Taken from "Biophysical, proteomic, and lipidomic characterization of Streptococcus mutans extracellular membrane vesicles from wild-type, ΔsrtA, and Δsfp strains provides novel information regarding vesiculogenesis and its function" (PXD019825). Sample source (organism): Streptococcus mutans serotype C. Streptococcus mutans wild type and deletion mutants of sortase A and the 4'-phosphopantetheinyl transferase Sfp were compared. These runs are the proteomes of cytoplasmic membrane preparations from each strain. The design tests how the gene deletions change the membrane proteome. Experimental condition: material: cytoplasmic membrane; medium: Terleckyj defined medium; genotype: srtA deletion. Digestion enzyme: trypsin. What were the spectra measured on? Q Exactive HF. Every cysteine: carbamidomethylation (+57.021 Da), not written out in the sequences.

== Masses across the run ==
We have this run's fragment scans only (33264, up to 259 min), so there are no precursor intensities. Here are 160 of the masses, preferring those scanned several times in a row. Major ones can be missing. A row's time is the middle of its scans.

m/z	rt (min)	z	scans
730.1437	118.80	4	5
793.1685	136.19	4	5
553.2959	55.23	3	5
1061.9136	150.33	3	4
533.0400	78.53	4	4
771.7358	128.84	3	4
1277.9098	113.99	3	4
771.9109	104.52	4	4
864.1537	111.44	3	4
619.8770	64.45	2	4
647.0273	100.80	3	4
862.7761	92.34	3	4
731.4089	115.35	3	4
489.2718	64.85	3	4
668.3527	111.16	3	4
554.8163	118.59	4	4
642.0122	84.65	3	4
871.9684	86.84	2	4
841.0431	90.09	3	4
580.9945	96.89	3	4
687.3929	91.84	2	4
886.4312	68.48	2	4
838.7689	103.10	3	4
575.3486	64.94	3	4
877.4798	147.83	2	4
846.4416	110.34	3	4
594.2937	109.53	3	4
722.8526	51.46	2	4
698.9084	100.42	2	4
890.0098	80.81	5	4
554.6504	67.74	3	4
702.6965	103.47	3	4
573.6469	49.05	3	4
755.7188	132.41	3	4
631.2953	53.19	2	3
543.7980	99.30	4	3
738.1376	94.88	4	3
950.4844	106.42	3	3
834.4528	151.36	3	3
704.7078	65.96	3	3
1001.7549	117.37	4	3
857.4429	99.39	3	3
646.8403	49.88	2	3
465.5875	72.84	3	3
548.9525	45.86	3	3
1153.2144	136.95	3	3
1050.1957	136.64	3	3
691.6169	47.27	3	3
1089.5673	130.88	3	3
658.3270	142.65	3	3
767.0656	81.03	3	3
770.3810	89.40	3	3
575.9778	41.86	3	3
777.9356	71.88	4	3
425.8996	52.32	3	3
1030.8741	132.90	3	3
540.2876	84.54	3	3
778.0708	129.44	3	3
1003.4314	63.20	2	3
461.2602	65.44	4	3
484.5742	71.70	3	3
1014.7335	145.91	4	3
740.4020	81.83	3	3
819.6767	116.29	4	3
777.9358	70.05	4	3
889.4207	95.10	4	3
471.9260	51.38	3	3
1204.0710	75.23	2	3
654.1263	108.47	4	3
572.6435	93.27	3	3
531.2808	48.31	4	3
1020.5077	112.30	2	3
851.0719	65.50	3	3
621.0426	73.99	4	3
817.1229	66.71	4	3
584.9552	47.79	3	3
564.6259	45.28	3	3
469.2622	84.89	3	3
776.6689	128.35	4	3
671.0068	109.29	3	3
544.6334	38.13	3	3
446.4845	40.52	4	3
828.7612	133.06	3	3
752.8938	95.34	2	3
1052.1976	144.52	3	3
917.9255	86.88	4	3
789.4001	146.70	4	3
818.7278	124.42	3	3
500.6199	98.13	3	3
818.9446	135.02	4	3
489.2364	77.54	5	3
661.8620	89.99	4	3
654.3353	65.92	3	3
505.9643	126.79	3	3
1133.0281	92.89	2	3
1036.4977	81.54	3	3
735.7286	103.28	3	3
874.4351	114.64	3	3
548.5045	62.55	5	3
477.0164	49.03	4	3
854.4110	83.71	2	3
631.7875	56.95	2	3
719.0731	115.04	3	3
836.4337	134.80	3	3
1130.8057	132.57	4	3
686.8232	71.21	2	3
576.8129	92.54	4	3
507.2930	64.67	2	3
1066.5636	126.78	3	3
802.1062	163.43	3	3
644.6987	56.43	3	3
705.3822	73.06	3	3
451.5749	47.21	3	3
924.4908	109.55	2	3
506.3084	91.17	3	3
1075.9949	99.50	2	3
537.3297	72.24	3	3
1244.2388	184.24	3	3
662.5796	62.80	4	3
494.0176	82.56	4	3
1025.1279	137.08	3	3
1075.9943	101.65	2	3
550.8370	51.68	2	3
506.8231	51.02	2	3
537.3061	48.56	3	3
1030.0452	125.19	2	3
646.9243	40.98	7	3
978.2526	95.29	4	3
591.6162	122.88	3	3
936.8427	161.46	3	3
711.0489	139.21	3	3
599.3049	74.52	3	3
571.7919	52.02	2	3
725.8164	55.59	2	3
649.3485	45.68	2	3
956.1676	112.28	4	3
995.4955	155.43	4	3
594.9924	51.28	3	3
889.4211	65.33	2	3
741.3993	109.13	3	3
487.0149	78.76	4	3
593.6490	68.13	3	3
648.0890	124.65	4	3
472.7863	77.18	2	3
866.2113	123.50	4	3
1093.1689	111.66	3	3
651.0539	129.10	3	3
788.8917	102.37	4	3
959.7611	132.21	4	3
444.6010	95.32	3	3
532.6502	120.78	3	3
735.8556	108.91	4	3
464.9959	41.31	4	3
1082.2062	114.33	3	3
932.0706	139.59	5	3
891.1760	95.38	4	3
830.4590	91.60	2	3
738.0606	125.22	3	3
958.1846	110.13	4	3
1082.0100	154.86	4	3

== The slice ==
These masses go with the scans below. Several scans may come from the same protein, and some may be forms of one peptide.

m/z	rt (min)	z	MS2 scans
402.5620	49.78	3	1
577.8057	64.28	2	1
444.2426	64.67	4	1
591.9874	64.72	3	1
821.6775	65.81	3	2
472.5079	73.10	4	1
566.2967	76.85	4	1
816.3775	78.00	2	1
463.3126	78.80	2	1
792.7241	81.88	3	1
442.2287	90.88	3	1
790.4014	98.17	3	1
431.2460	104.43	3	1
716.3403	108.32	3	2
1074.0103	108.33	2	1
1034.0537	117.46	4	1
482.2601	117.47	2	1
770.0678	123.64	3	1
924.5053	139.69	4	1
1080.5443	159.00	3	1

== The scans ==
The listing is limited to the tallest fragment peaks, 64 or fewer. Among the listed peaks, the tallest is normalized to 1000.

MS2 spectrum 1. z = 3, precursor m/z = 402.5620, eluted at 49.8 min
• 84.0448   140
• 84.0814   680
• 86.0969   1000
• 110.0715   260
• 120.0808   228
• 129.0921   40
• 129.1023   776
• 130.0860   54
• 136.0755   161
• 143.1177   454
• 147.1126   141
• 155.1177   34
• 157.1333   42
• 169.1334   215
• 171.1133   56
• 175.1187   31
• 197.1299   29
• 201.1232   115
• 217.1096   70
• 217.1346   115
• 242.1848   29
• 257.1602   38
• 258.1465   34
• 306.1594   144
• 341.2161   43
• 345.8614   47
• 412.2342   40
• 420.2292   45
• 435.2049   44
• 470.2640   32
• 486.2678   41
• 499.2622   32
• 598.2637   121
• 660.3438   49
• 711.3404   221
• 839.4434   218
Peptide: GIPVKLYEMR [almost certain]
From: Methylenetetrahydrofolate--tRNA-(uracil-5-)-methyltransferase TrmFO (trmFO, P05428)
Annotated peaks: immonium E-H2O at 84.0448 | immonium K-NH3 at 84.0814 | immonium L/I at 86.0969 | immonium Y at 136.0755 | a2 at 143.1177 | int(PV-CO) at 169.1334 | b2 at 171.1133 | y1 at 175.1187 | int(PV) at 197.1299 | int(KL) at 242.1848 | y2 at 306.1594 | y8+++ at 345.8614 | y6++ at 420.2292 | y3 at 435.2049 | y4 at 598.2637 | y5 at 711.3404 | y6 at 839.4434

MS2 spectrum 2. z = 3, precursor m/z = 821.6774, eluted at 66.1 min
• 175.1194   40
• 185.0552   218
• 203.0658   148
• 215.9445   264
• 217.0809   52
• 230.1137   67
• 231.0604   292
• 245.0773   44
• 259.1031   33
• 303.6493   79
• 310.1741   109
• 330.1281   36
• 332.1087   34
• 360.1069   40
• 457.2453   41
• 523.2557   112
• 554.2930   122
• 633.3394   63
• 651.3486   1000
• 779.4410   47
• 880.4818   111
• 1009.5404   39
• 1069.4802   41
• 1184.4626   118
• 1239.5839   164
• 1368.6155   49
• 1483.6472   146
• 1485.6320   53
Peptide: not identified
A peptide near this m/z would explain some peaks: DDVGNSEDFDEDDETKPPFYK (3+, m/z 821.34): b2 at 231.0604 | y2 at 310.1741 | b3 at 330.1281 | y3 at 457.2453 | y5 at 651.3486 | y6 at 779.4410 | y8 at 1009.5404 | y10 at 1239.5839

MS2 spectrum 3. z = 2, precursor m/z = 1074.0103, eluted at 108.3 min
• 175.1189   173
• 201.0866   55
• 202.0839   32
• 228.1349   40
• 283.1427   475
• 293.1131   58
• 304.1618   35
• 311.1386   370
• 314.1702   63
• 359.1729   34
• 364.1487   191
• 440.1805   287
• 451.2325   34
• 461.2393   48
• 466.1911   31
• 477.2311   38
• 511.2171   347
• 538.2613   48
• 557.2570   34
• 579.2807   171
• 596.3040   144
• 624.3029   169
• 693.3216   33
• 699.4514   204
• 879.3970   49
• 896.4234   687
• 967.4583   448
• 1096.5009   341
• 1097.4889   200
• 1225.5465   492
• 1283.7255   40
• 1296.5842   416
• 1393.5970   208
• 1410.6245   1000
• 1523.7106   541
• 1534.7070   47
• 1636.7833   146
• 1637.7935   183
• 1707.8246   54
Peptide: FYEALINAEEAPFNSFER [almost certain]
From: Methylenetetrahydrofolate--tRNA-(uracil-5-)-methyltransferase TrmFO (trmFO, P05428)
Annotated peaks: y1 at 175.1189 | int(EA) at 201.0866 | int(NS) at 202.0839 | int(IN) at 228.1349 | a2 at 283.1427 | int(YE) at 293.1131 | y2 at 304.1618 | b2 at 311.1386 | int(EAL) at 314.1702 | int(PFN) at 359.1729 | int(YEA) at 364.1487 | b3 at 440.1805 | y3 at 451.2325 | int(YEAL) at 477.2311 | b4 at 511.2171 | y4 at 538.2613 | a5 at 596.3040 | b5 at 624.3029 | y7-NH3 at 879.3970 | y7 at 896.4234 | y8 at 967.4583 | y9 at 1096.5009 | y10 at 1225.5465 | y11 at 1296.5842 | y12-NH3 at 1393.5970 | y12 at 1410.6245 | y13 at 1523.7106 | y14 at 1636.7833 | y14 iso1 at 1637.7935 | y15 at 1707.8246

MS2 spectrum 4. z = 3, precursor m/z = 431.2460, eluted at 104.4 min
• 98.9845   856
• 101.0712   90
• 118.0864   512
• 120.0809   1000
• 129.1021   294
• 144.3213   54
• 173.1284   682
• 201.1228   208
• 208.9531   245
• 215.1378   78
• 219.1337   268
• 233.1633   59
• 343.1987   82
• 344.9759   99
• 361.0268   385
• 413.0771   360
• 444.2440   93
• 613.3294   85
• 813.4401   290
Peptide: SLKDLQQFLTV [almost certain]
From: Methylenetetrahydrofolate--tRNA-(uracil-5-)-methyltransferase TrmFO (trmFO, P05428)
Annotated peaks: immonium Q at 101.0712 | y1 at 118.0864 | immonium F at 120.0809 | a2 at 173.1284 | b2 at 201.1228 | int(LT) at 215.1378 | y2 at 219.1337 | b6++ at 343.1987 | b4 at 444.2440 | b7 at 813.4401

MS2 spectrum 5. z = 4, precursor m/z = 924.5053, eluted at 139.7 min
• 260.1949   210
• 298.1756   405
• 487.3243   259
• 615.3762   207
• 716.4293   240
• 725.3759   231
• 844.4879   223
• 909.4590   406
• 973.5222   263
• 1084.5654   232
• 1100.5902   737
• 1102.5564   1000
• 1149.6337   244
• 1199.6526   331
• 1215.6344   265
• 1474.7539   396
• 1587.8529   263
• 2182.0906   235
Peptide: IVGNLLFASGQVPLSPETGQVIGTTIEEQTQQVLK [highly likely]
From: RidA family protein (IGS65_001790, A0AAX1K384)
Annotated peaks: y2 at 260.1949 | int(PLS) at 298.1756 | y4 at 487.3243 | y5 at 615.3762 | y6 at 716.4293 | y7 at 844.4879 | y8 at 973.5222 | y9-H2O at 1084.5654 | b11 at 1100.5902 | y9 at 1102.5564 | b12 at 1199.6526 | y10 at 1215.6344 | y13 at 1474.7539 | y14 at 1587.8529 | y20-NH3 at 2182.0906

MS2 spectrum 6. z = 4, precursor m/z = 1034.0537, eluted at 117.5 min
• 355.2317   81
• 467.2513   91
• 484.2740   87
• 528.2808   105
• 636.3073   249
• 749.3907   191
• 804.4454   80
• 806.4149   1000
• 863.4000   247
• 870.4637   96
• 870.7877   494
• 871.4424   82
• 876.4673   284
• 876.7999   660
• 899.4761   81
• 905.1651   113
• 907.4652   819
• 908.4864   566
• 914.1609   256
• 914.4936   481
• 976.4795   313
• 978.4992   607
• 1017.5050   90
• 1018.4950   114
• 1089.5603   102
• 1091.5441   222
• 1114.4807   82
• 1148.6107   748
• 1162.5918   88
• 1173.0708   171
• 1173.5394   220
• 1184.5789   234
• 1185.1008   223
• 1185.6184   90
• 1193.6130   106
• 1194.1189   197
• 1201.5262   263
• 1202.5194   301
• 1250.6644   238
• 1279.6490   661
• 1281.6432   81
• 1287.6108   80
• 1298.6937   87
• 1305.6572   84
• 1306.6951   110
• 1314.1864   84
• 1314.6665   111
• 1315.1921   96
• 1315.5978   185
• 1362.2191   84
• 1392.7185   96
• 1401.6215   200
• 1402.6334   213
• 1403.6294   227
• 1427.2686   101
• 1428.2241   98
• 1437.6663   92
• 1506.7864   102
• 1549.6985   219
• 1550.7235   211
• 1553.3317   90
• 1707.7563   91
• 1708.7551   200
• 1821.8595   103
Peptide: none found

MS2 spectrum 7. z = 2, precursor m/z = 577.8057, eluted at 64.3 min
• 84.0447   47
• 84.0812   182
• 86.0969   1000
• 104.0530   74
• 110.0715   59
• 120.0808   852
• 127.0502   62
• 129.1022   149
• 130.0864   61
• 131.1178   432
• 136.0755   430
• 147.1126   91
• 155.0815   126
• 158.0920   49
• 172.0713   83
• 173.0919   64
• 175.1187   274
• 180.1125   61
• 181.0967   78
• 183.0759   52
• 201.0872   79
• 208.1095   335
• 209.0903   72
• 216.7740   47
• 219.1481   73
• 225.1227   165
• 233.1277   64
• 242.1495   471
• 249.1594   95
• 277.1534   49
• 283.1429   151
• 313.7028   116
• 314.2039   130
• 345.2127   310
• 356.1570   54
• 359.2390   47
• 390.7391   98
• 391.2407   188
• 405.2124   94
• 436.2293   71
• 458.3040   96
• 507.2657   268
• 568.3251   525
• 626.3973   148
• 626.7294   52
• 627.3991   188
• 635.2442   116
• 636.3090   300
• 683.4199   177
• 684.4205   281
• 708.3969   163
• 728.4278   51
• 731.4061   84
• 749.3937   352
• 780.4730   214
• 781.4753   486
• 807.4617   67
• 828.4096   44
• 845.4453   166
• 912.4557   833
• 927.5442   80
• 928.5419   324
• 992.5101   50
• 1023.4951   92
Peptide: LQYLEAFNR at M+1 [highly likely]; alternatively EAFVSYLPTK [less likely]
From: phosphoenolpyruvate carboxykinase (ATP) (IGS65_001645, A0AAX1K3W5)
Annotated peaks (best match): immonium E-H2O at 84.0447 | immonium L/I at 86.0969 | immonium F at 120.0808 | immonium Y at 136.0755 | y1-NH3 at 158.0920 | int(EA-CO) at 173.0919 | y1 at 175.1187 | int(EA-H2O) at 183.0759 | int(EA) at 201.0872 | b2-NH3 at 225.1227 | b2 at 242.1495 | int(YL-CO) at 249.1594 | int(YL) at 277.1534 | b3 at 405.2124 | y3 at 436.2293 | y4 at 507.2657 | y5 at 636.3090 | y6 at 749.3937 | y7 at 912.4557 | y8-NH3 at 1023.4951
Likely also present: QPFPGPGLAIR (2+, m/z 576.83): y3 at 359.2390 | y6 at 626.3973 | y7 at 683.4199 | y8 at 780.4730 | y9 at 927.5442

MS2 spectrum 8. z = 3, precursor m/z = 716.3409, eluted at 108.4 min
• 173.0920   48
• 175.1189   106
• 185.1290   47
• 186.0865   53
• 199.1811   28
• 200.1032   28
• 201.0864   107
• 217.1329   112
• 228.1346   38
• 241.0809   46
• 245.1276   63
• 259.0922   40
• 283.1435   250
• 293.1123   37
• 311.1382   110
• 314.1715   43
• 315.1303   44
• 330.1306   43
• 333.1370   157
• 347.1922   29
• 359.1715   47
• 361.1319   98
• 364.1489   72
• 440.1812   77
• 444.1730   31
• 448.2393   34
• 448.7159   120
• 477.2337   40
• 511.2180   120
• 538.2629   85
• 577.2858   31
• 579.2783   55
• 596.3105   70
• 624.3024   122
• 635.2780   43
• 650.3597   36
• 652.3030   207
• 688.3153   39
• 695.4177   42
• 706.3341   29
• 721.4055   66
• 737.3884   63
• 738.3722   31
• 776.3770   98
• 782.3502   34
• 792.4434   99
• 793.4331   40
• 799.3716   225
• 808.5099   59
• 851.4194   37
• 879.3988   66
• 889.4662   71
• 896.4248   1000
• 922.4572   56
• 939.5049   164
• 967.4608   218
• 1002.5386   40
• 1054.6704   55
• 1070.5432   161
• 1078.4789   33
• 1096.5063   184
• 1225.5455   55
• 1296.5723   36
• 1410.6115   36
The same neutral mass as scan 3, at another charge and at about the same time. Shared peaks include that scan's b5, y1, y4, y7, y8, y9, y10 and y11.
Peptide: FYEALINAEEAPFNSFER [almost certain]
From: Methylenetetrahydrofolate--tRNA-(uracil-5-)-methyltransferase TrmFO (trmFO, P05428)
Annotated peaks: int(EA-CO) at 173.0920 | y1 at 175.1189 | int(AL) at 185.1290 | int(NA) at 186.0865 | int(EA) at 201.0864 | int(PF-CO) at 217.1329 | int(IN) at 228.1346 | int(EE-H2O) at 241.0809 | int(PF) at 245.1276 | int(EE) at 259.0922 | a2 at 283.1435 | int(YE) at 293.1123 | b2 at 311.1382 | int(EAL) at 314.1715 | int(NAE) at 315.1303 | int(AEE) at 330.1306 | int(PFN) at 359.1715 | int(YEA) at 364.1489 | b3 at 440.1812 | int(NAEE) at 444.1730 | y7++ at 448.7159 | int(YEAL) at 477.2337 | b4 at 511.2180 | y4 at 538.2629 | a5 at 596.3105 | b5 at 624.3024 | y5-NH3 at 635.2780 | y5 at 652.3030 | b6 at 737.3884 | y6-NH3 at 782.3502 | y6 at 799.3716 | y7-NH3 at 879.3988 | y7 at 896.4248 | b8 at 922.4572 | y8 at 967.4608 | y9 at 1096.5063 | y10 at 1225.5455 | y11 at 1296.5723

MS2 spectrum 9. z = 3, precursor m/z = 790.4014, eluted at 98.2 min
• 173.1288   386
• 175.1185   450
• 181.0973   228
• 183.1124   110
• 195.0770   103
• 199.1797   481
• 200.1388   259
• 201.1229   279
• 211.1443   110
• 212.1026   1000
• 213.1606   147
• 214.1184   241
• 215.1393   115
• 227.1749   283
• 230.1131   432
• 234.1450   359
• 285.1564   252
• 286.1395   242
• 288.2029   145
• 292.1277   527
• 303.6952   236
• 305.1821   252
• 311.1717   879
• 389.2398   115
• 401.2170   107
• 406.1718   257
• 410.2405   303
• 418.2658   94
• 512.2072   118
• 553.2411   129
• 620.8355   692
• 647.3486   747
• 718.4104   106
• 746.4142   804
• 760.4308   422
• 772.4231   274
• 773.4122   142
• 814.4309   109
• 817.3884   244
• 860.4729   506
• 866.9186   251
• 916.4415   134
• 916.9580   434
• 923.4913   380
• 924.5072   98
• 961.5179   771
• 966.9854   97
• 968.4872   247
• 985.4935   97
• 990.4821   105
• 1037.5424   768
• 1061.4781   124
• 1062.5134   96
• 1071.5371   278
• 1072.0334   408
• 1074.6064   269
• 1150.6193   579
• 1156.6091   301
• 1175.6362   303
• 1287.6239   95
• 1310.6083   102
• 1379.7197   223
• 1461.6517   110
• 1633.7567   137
Peptide: YQNFLSQQGQTLTGAETLLEK [highly likely]
From: Hydrolase (SMU_1245c, Q8DTT1)
Annotated peaks: b2 at 292.1277 | y3 at 389.2398 | b3 at 406.1718 | b4 at 553.2411 | y8 at 860.4729 | y9 at 961.5179 | y10 at 1074.6064

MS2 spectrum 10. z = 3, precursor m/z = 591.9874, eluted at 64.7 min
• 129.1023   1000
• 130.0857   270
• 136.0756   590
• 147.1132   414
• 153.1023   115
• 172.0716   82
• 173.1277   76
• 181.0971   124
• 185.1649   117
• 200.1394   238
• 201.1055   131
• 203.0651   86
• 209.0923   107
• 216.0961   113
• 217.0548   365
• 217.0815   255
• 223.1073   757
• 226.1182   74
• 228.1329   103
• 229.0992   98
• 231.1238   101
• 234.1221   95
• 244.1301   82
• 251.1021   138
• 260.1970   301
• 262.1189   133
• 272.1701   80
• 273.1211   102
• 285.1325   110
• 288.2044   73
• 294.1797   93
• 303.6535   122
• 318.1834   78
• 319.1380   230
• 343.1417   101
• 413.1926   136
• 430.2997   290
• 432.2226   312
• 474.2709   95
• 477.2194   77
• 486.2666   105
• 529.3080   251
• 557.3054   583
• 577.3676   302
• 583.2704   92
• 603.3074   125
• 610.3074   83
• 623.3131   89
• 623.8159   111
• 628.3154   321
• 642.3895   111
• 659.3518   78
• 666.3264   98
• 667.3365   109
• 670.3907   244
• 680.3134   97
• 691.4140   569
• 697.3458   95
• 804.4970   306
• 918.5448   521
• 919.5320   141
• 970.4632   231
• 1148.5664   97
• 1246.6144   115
Peptide: SKHFQPMNINFGIIK [almost certain]
From: Methylenetetrahydrofolate--tRNA-(uracil-5-)-methyltransferase TrmFO (trmFO, P05428)
Annotated peaks: y1-H2O at 129.1023 | y1-NH3 at 130.0857 | y1 at 147.1132 | y2 at 260.1970 | int(FGI) at 318.1834 | int(NFG) at 319.1380 | int(PMN) at 343.1417 | int(HFQ) at 413.1926 | y4 at 430.2997 | int(INFG) at 432.2226 | b8-NH3++ at 477.2194 | y5 at 577.3676 | b5-H2O at 610.3074 | b5 at 628.3154 | y6 at 691.4140 | y7 at 804.4970 | y8 at 918.5448 | b8 at 970.4632

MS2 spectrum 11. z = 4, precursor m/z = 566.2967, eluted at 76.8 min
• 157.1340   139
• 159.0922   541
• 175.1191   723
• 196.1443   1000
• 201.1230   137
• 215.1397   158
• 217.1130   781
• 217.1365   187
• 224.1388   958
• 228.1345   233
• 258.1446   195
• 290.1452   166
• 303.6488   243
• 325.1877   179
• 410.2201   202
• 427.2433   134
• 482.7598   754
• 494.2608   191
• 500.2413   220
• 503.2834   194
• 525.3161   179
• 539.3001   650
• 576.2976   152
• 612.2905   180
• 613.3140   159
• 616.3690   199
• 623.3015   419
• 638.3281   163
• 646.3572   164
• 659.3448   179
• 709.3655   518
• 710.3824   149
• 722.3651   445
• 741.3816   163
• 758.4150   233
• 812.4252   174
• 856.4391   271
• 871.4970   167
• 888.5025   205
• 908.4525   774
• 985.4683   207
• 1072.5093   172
Peptide: RPLGHFAGQLIMEAQLMGHR [highly likely]
From: UDP-N-acetylenolpyruvoylglucosamine reductase (murB, Q8DUF8)
Annotated peaks: y1 at 175.1191 | b8-NH3++ at 410.2201 | b9++ at 482.7598 | y4 at 500.2413 | b10++ at 539.3001 | y5 at 613.3140 | y6 at 741.3816 | y7 at 812.4252 | y9 at 1072.5093

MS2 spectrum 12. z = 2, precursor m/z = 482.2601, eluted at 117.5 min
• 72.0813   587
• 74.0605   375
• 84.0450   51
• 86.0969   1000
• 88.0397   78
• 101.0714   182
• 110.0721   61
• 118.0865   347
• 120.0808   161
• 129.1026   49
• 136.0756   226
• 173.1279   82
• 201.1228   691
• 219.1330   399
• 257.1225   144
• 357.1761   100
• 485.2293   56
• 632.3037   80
Compared with scan 4, this peptide measures about 328.21 Da lighter. Recurring here: that scan's y1 and y2. Moved by the same mass: that scan's b7 to 485.2293 (b4 here).
Peptide: DLQQFLTV [almost certain]
From: Methylenetetrahydrofolate--tRNA-(uracil-5-)-methyltransferase TrmFO (trmFO, P05428)
Annotated peaks: immonium V at 72.0813 | immonium T at 74.0605 | immonium Q-NH3 at 84.0450 | immonium L/I at 86.0969 | a1 at 88.0397 | immonium Q at 101.0714 | y1 at 118.0865 | immonium F at 120.0808 | a2 at 201.1228 | y2 at 219.1330 | int(QQ) at 257.1225 | b3 at 357.1761 | b4 at 485.2293 | b5 at 632.3037

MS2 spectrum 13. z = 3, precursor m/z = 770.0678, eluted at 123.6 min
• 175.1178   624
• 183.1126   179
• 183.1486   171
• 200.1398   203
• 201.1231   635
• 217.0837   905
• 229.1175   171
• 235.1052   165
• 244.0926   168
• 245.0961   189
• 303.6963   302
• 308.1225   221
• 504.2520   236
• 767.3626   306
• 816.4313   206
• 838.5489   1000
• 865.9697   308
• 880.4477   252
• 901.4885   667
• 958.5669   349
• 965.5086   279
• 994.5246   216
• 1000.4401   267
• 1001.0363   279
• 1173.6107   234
Peptide: SGYAQAVTAELENNPLIQVIR plus a sodium ion in place of a proton (+21.982 Da), site not determined [about even]
From: Methylenetetrahydrofolate--tRNA-(uracil-5-)-methyltransferase TrmFO (trmFO, P05428), if the peptide is right
Annotated peaks: y1 at 175.1178 | int(VT-H2O) at 183.1126 | int(VT) at 201.1231 | int(YA) at 235.1052 | int(EN) at 244.0926 | b3 at 308.1225 | y14++ at 816.4313 | y7 at 838.5489 | y15++ at 865.9697 | y16++ at 901.4885 | y17++ at 965.5086 | y18++ at 1001.0363

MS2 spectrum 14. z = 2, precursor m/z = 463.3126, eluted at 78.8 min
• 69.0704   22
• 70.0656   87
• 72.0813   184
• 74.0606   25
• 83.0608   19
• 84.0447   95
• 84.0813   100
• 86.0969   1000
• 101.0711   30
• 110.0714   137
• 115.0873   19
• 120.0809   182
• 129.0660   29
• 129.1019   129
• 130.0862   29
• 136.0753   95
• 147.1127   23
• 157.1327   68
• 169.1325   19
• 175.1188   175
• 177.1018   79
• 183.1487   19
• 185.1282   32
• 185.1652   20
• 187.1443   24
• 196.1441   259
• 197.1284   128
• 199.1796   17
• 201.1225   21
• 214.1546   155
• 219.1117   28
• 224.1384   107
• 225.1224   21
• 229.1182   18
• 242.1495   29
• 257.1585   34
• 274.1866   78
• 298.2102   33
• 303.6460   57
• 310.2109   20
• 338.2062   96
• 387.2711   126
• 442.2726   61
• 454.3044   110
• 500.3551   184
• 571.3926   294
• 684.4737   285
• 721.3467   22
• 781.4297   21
Peptide: QLLALLVR [almost certain]
From: Hydrolase (SMU_1245c, Q8DTT1)
Annotated peaks: immonium V at 72.0813 | immonium Q-NH3 at 84.0447 | immonium L/I at 86.0969 | a1 at 101.0711 | int(LA-CO) at 157.1327 | y1 at 175.1188 | int(LA) at 185.1282 | a2 at 214.1546 | b2-H2O at 224.1384 | b2-NH3 at 225.1224 | b2 at 242.1495 | y2-NH3 at 257.1585 | y2 at 274.1866 | int(LLA) at 298.2102 | b3-NH3 at 338.2062 | y3 at 387.2711 | p-H2O++ at 454.3044 | y4 at 500.3551 | y5 at 571.3926 | y6 at 684.4737

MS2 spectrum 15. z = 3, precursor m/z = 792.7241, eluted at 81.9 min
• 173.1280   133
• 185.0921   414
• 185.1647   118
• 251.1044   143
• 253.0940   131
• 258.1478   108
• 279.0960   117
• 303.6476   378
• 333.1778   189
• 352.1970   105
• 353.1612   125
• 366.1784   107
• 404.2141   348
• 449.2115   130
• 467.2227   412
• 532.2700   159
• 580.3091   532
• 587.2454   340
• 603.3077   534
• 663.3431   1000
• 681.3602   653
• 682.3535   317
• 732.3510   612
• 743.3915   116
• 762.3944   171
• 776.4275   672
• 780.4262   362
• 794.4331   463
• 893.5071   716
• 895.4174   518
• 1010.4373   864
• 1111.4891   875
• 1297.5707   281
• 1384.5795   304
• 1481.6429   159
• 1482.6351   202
Peptide: not identified

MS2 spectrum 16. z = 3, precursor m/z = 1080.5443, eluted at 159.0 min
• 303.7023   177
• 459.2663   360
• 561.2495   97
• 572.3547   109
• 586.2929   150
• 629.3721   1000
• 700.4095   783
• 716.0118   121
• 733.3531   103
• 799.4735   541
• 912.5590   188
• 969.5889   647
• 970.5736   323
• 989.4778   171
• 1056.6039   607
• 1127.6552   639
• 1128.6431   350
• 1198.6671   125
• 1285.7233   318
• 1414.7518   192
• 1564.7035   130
Peptide: NPNLFFAGQMTGVEGYVESAASGLVAGINAVR [highly likely]
From: Methylenetetrahydrofolate--tRNA-(uracil-5-)-methyltransferase TrmFO (trmFO, P05428)
Annotated peaks: y4 at 459.2663 | y5 at 572.3547 | b5 at 586.2929 | y6 at 629.3721 | y7 at 700.4095 | b6 at 733.3531 | y8 at 799.4735 | y9 at 912.5590 | y10 at 969.5889 | b9 at 989.4778 | y11 at 1056.6039 | y12 at 1127.6552 | y13 at 1198.6671 | y14 at 1285.7233 | y15 at 1414.7518

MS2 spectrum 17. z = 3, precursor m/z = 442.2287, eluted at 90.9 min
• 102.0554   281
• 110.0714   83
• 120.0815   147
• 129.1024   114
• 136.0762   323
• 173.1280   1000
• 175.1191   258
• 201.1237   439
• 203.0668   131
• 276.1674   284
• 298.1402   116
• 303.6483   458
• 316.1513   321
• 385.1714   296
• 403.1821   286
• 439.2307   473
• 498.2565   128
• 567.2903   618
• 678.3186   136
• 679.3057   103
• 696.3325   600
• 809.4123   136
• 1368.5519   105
Peptide: SLDSIIEQYTR [almost certain]
From: Uridine kinase (udk, Q8DTG1)
Annotated peaks: immonium E at 102.0554 | immonium Y at 136.0762 | a2 at 173.1280 | y1 at 175.1191 | b2 at 201.1237 | int(DS) at 203.0668 | y2 at 276.1674 | b3-H2O at 298.1402 | b3 at 316.1513 | b4-H2O at 385.1714 | b4 at 403.1821 | y3 at 439.2307 | b5-H2O at 498.2565 | y4 at 567.2903 | y5-H2O at 678.3186 | y5-NH3 at 679.3057 | y5 at 696.3325 | y6 at 809.4123

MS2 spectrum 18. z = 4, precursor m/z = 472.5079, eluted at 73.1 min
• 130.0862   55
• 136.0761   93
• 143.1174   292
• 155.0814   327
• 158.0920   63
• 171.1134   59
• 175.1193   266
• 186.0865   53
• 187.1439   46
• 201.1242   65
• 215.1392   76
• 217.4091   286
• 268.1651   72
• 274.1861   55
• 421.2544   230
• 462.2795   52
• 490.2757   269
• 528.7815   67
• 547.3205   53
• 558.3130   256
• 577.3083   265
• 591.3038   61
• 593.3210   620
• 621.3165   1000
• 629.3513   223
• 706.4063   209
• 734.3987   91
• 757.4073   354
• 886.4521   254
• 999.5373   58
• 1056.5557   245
Peptide: RVFSMIPGLEQAHFVR [almost certain]
From: Methylenetetrahydrofolate--tRNA-(uracil-5-)-methyltransferase TrmFO (trmFO, P05428)
Annotated peaks: int(GL-CO) at 143.1174 | int(PG) at 155.0814 | y1-NH3 at 158.0920 | int(GL) at 171.1134 | y1 at 175.1193 | int(IPG) at 268.1651 | y2 at 274.1861 | y3 at 421.2544 | a4 at 462.2795 | b4 at 490.2757 | y9++ at 528.7815 | y4 at 558.3130 | y10++ at 577.3083 | a5 at 593.3210 | b5 at 621.3165 | y5 at 629.3513 | a6 at 706.4063 | b6 at 734.3987 | y6 at 757.4073 | y7 at 886.4521 | y8 at 999.5373 | y9 at 1056.5557

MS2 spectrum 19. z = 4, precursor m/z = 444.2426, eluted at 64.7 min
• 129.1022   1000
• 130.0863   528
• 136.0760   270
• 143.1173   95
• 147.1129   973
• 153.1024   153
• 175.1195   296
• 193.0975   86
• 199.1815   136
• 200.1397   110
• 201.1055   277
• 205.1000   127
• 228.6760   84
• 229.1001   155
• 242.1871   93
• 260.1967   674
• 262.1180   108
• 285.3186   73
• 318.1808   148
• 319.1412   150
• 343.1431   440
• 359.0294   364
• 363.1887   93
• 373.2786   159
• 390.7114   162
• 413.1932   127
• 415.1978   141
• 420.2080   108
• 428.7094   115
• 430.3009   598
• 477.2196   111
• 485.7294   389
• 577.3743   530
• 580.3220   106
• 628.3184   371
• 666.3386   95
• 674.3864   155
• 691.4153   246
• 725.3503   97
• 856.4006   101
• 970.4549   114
The same neutral mass as scan 10, at another charge and at about the same time. The peaks in common include scan 10's b5, b8, y1, y2, y4, y5 and y6.
Peptide: SKHFQPMNINFGIIK [almost certain]
From: Methylenetetrahydrofolate--tRNA-(uracil-5-)-methyltransferase TrmFO (trmFO, P05428)
Annotated peaks: y1-H2O at 129.1022 | y1-NH3 at 130.0863 | y1 at 147.1129 | int(PM-CO) at 201.1055 | int(PM) at 229.1001 | y2-H2O at 242.1871 | y2 at 260.1967 | int(NF) at 262.1180 | int(FGI) at 318.1808 | int(NFG) at 319.1412 | int(PMN) at 343.1431 | b6++ at 363.1887 | y3 at 373.2786 | int(HFQ) at 413.1932 | b7++ at 428.7094 | y4 at 430.3009 | b8-NH3++ at 477.2196 | b8++ at 485.7294 | y5 at 577.3743 | b5 at 628.3184 | y6-NH3 at 674.3864 | y6 at 691.4153 | b7 at 856.4006 | b8 at 970.4549

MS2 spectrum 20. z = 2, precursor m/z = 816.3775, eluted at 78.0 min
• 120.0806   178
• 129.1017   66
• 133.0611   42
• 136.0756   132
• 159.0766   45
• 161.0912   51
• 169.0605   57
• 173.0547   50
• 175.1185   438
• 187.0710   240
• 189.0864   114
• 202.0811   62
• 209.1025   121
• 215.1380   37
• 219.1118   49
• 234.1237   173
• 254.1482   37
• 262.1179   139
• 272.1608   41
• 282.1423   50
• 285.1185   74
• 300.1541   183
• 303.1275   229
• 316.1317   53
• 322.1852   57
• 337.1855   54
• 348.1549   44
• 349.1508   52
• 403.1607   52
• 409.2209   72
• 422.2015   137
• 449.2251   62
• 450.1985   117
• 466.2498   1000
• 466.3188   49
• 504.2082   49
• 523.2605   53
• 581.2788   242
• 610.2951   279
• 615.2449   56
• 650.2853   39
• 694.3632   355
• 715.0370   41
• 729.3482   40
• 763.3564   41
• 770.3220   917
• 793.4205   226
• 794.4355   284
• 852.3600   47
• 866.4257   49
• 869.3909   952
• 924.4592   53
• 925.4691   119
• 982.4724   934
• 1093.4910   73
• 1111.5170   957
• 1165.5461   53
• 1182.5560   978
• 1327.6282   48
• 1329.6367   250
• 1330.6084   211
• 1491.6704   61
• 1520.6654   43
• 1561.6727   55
Peptide: TSNFAELVCSNSFR [almost certain]
From: Methylenetetrahydrofolate--tRNA-(uracil-5-)-methyltransferase TrmFO (trmFO, P05428)
Annotated peaks: immonium F at 120.0806 | a2 at 161.0912 | y1 at 175.1185 | b2 at 189.0864 | int(SN) at 202.0811 | int(FA) at 219.1118 | int(NF-CO) at 234.1237 | int(NF) at 262.1179 | b3-H2O at 285.1185 | b3 at 303.1275 | y2 at 322.1852 | int(FAE) at 348.1549 | int(SNF) at 349.1508 | y3 at 409.2209 | a4 at 422.2015 | b4 at 450.1985 | b5-NH3 at 504.2082 | y4 at 523.2605 | y5 at 610.2951 | b6 at 650.2853 | b7 at 763.3564 | y6 at 770.3220 | y7-NH3 at 852.3600 | y7 at 869.3909 | y8 at 982.4724 | y9-H2O at 1093.4910 | y9 at 1111.5170 | y10-NH3 at 1165.5461 | y10 at 1182.5560 | y11 at 1329.6367

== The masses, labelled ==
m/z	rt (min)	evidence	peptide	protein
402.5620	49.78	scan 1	GIPVKLYEMR	trmFO
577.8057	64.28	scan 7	LQYLEAFNR at M+1	phosphoenolpyruvate carboxykinase (ATP) (A0AAX1K3W5)
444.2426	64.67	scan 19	SKHFQPMNINFGIIK	trmFO
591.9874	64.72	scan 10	SKHFQPMNINFGIIK	trmFO
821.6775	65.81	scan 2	unknown	-
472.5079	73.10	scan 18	RVFSMIPGLEQAHFVR	trmFO
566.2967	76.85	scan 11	RPLGHFAGQLIMEAQLMGHR	murB
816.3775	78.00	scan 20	TSNFAELVCSNSFR	trmFO
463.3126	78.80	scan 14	QLLALLVR	Hydrolase (Q8DTT1)
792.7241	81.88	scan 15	unknown	-
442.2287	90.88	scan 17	SLDSIIEQYTR	udk
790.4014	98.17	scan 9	YQNFLSQQGQTLTGAETLLEK	Hydrolase (Q8DTT1)
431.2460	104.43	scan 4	SLKDLQQFLTV	trmFO
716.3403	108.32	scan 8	FYEALINAEEAPFNSFER	trmFO
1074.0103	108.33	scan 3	FYEALINAEEAPFNSFER	trmFO
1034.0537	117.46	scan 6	unknown	-
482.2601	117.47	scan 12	DLQQFLTV	trmFO
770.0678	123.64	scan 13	SGYAQAVTAELENNPLIQVIR plus a sodium ion in place of a proton (+21.982 Da), site not determined (only a guess)	trmFO, if the peptide is right
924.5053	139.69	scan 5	IVGNLLFASGQVPLSPETGQVIGTTIEEQTQQVLK	RidA family protein (A0AAX1K384)
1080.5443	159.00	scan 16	NPNLFFAGQMTGVEGYVESAASGLVAGINAVR	trmFO

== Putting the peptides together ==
- Scans 1, 3, 4, 8, 10, 12, 16, 18, 19 and 20: 8 peptides of Methylenetetrahydrofolate--tRNA-(uracil-5-)-methyltransferase TrmFO (trmFO, P05428). These scans cover residues 26-35, 45-58, 203-220, 300-315, 340-371, 399-413 and 434-444 of its 444 residues. Scan 13 may belong here too.
- Scans 9 and 14: 2 peptides of Hydrolase (SMU_1245c, Q8DTT1). These scans cover residues 44-64 and 176-183 of its 185 residues.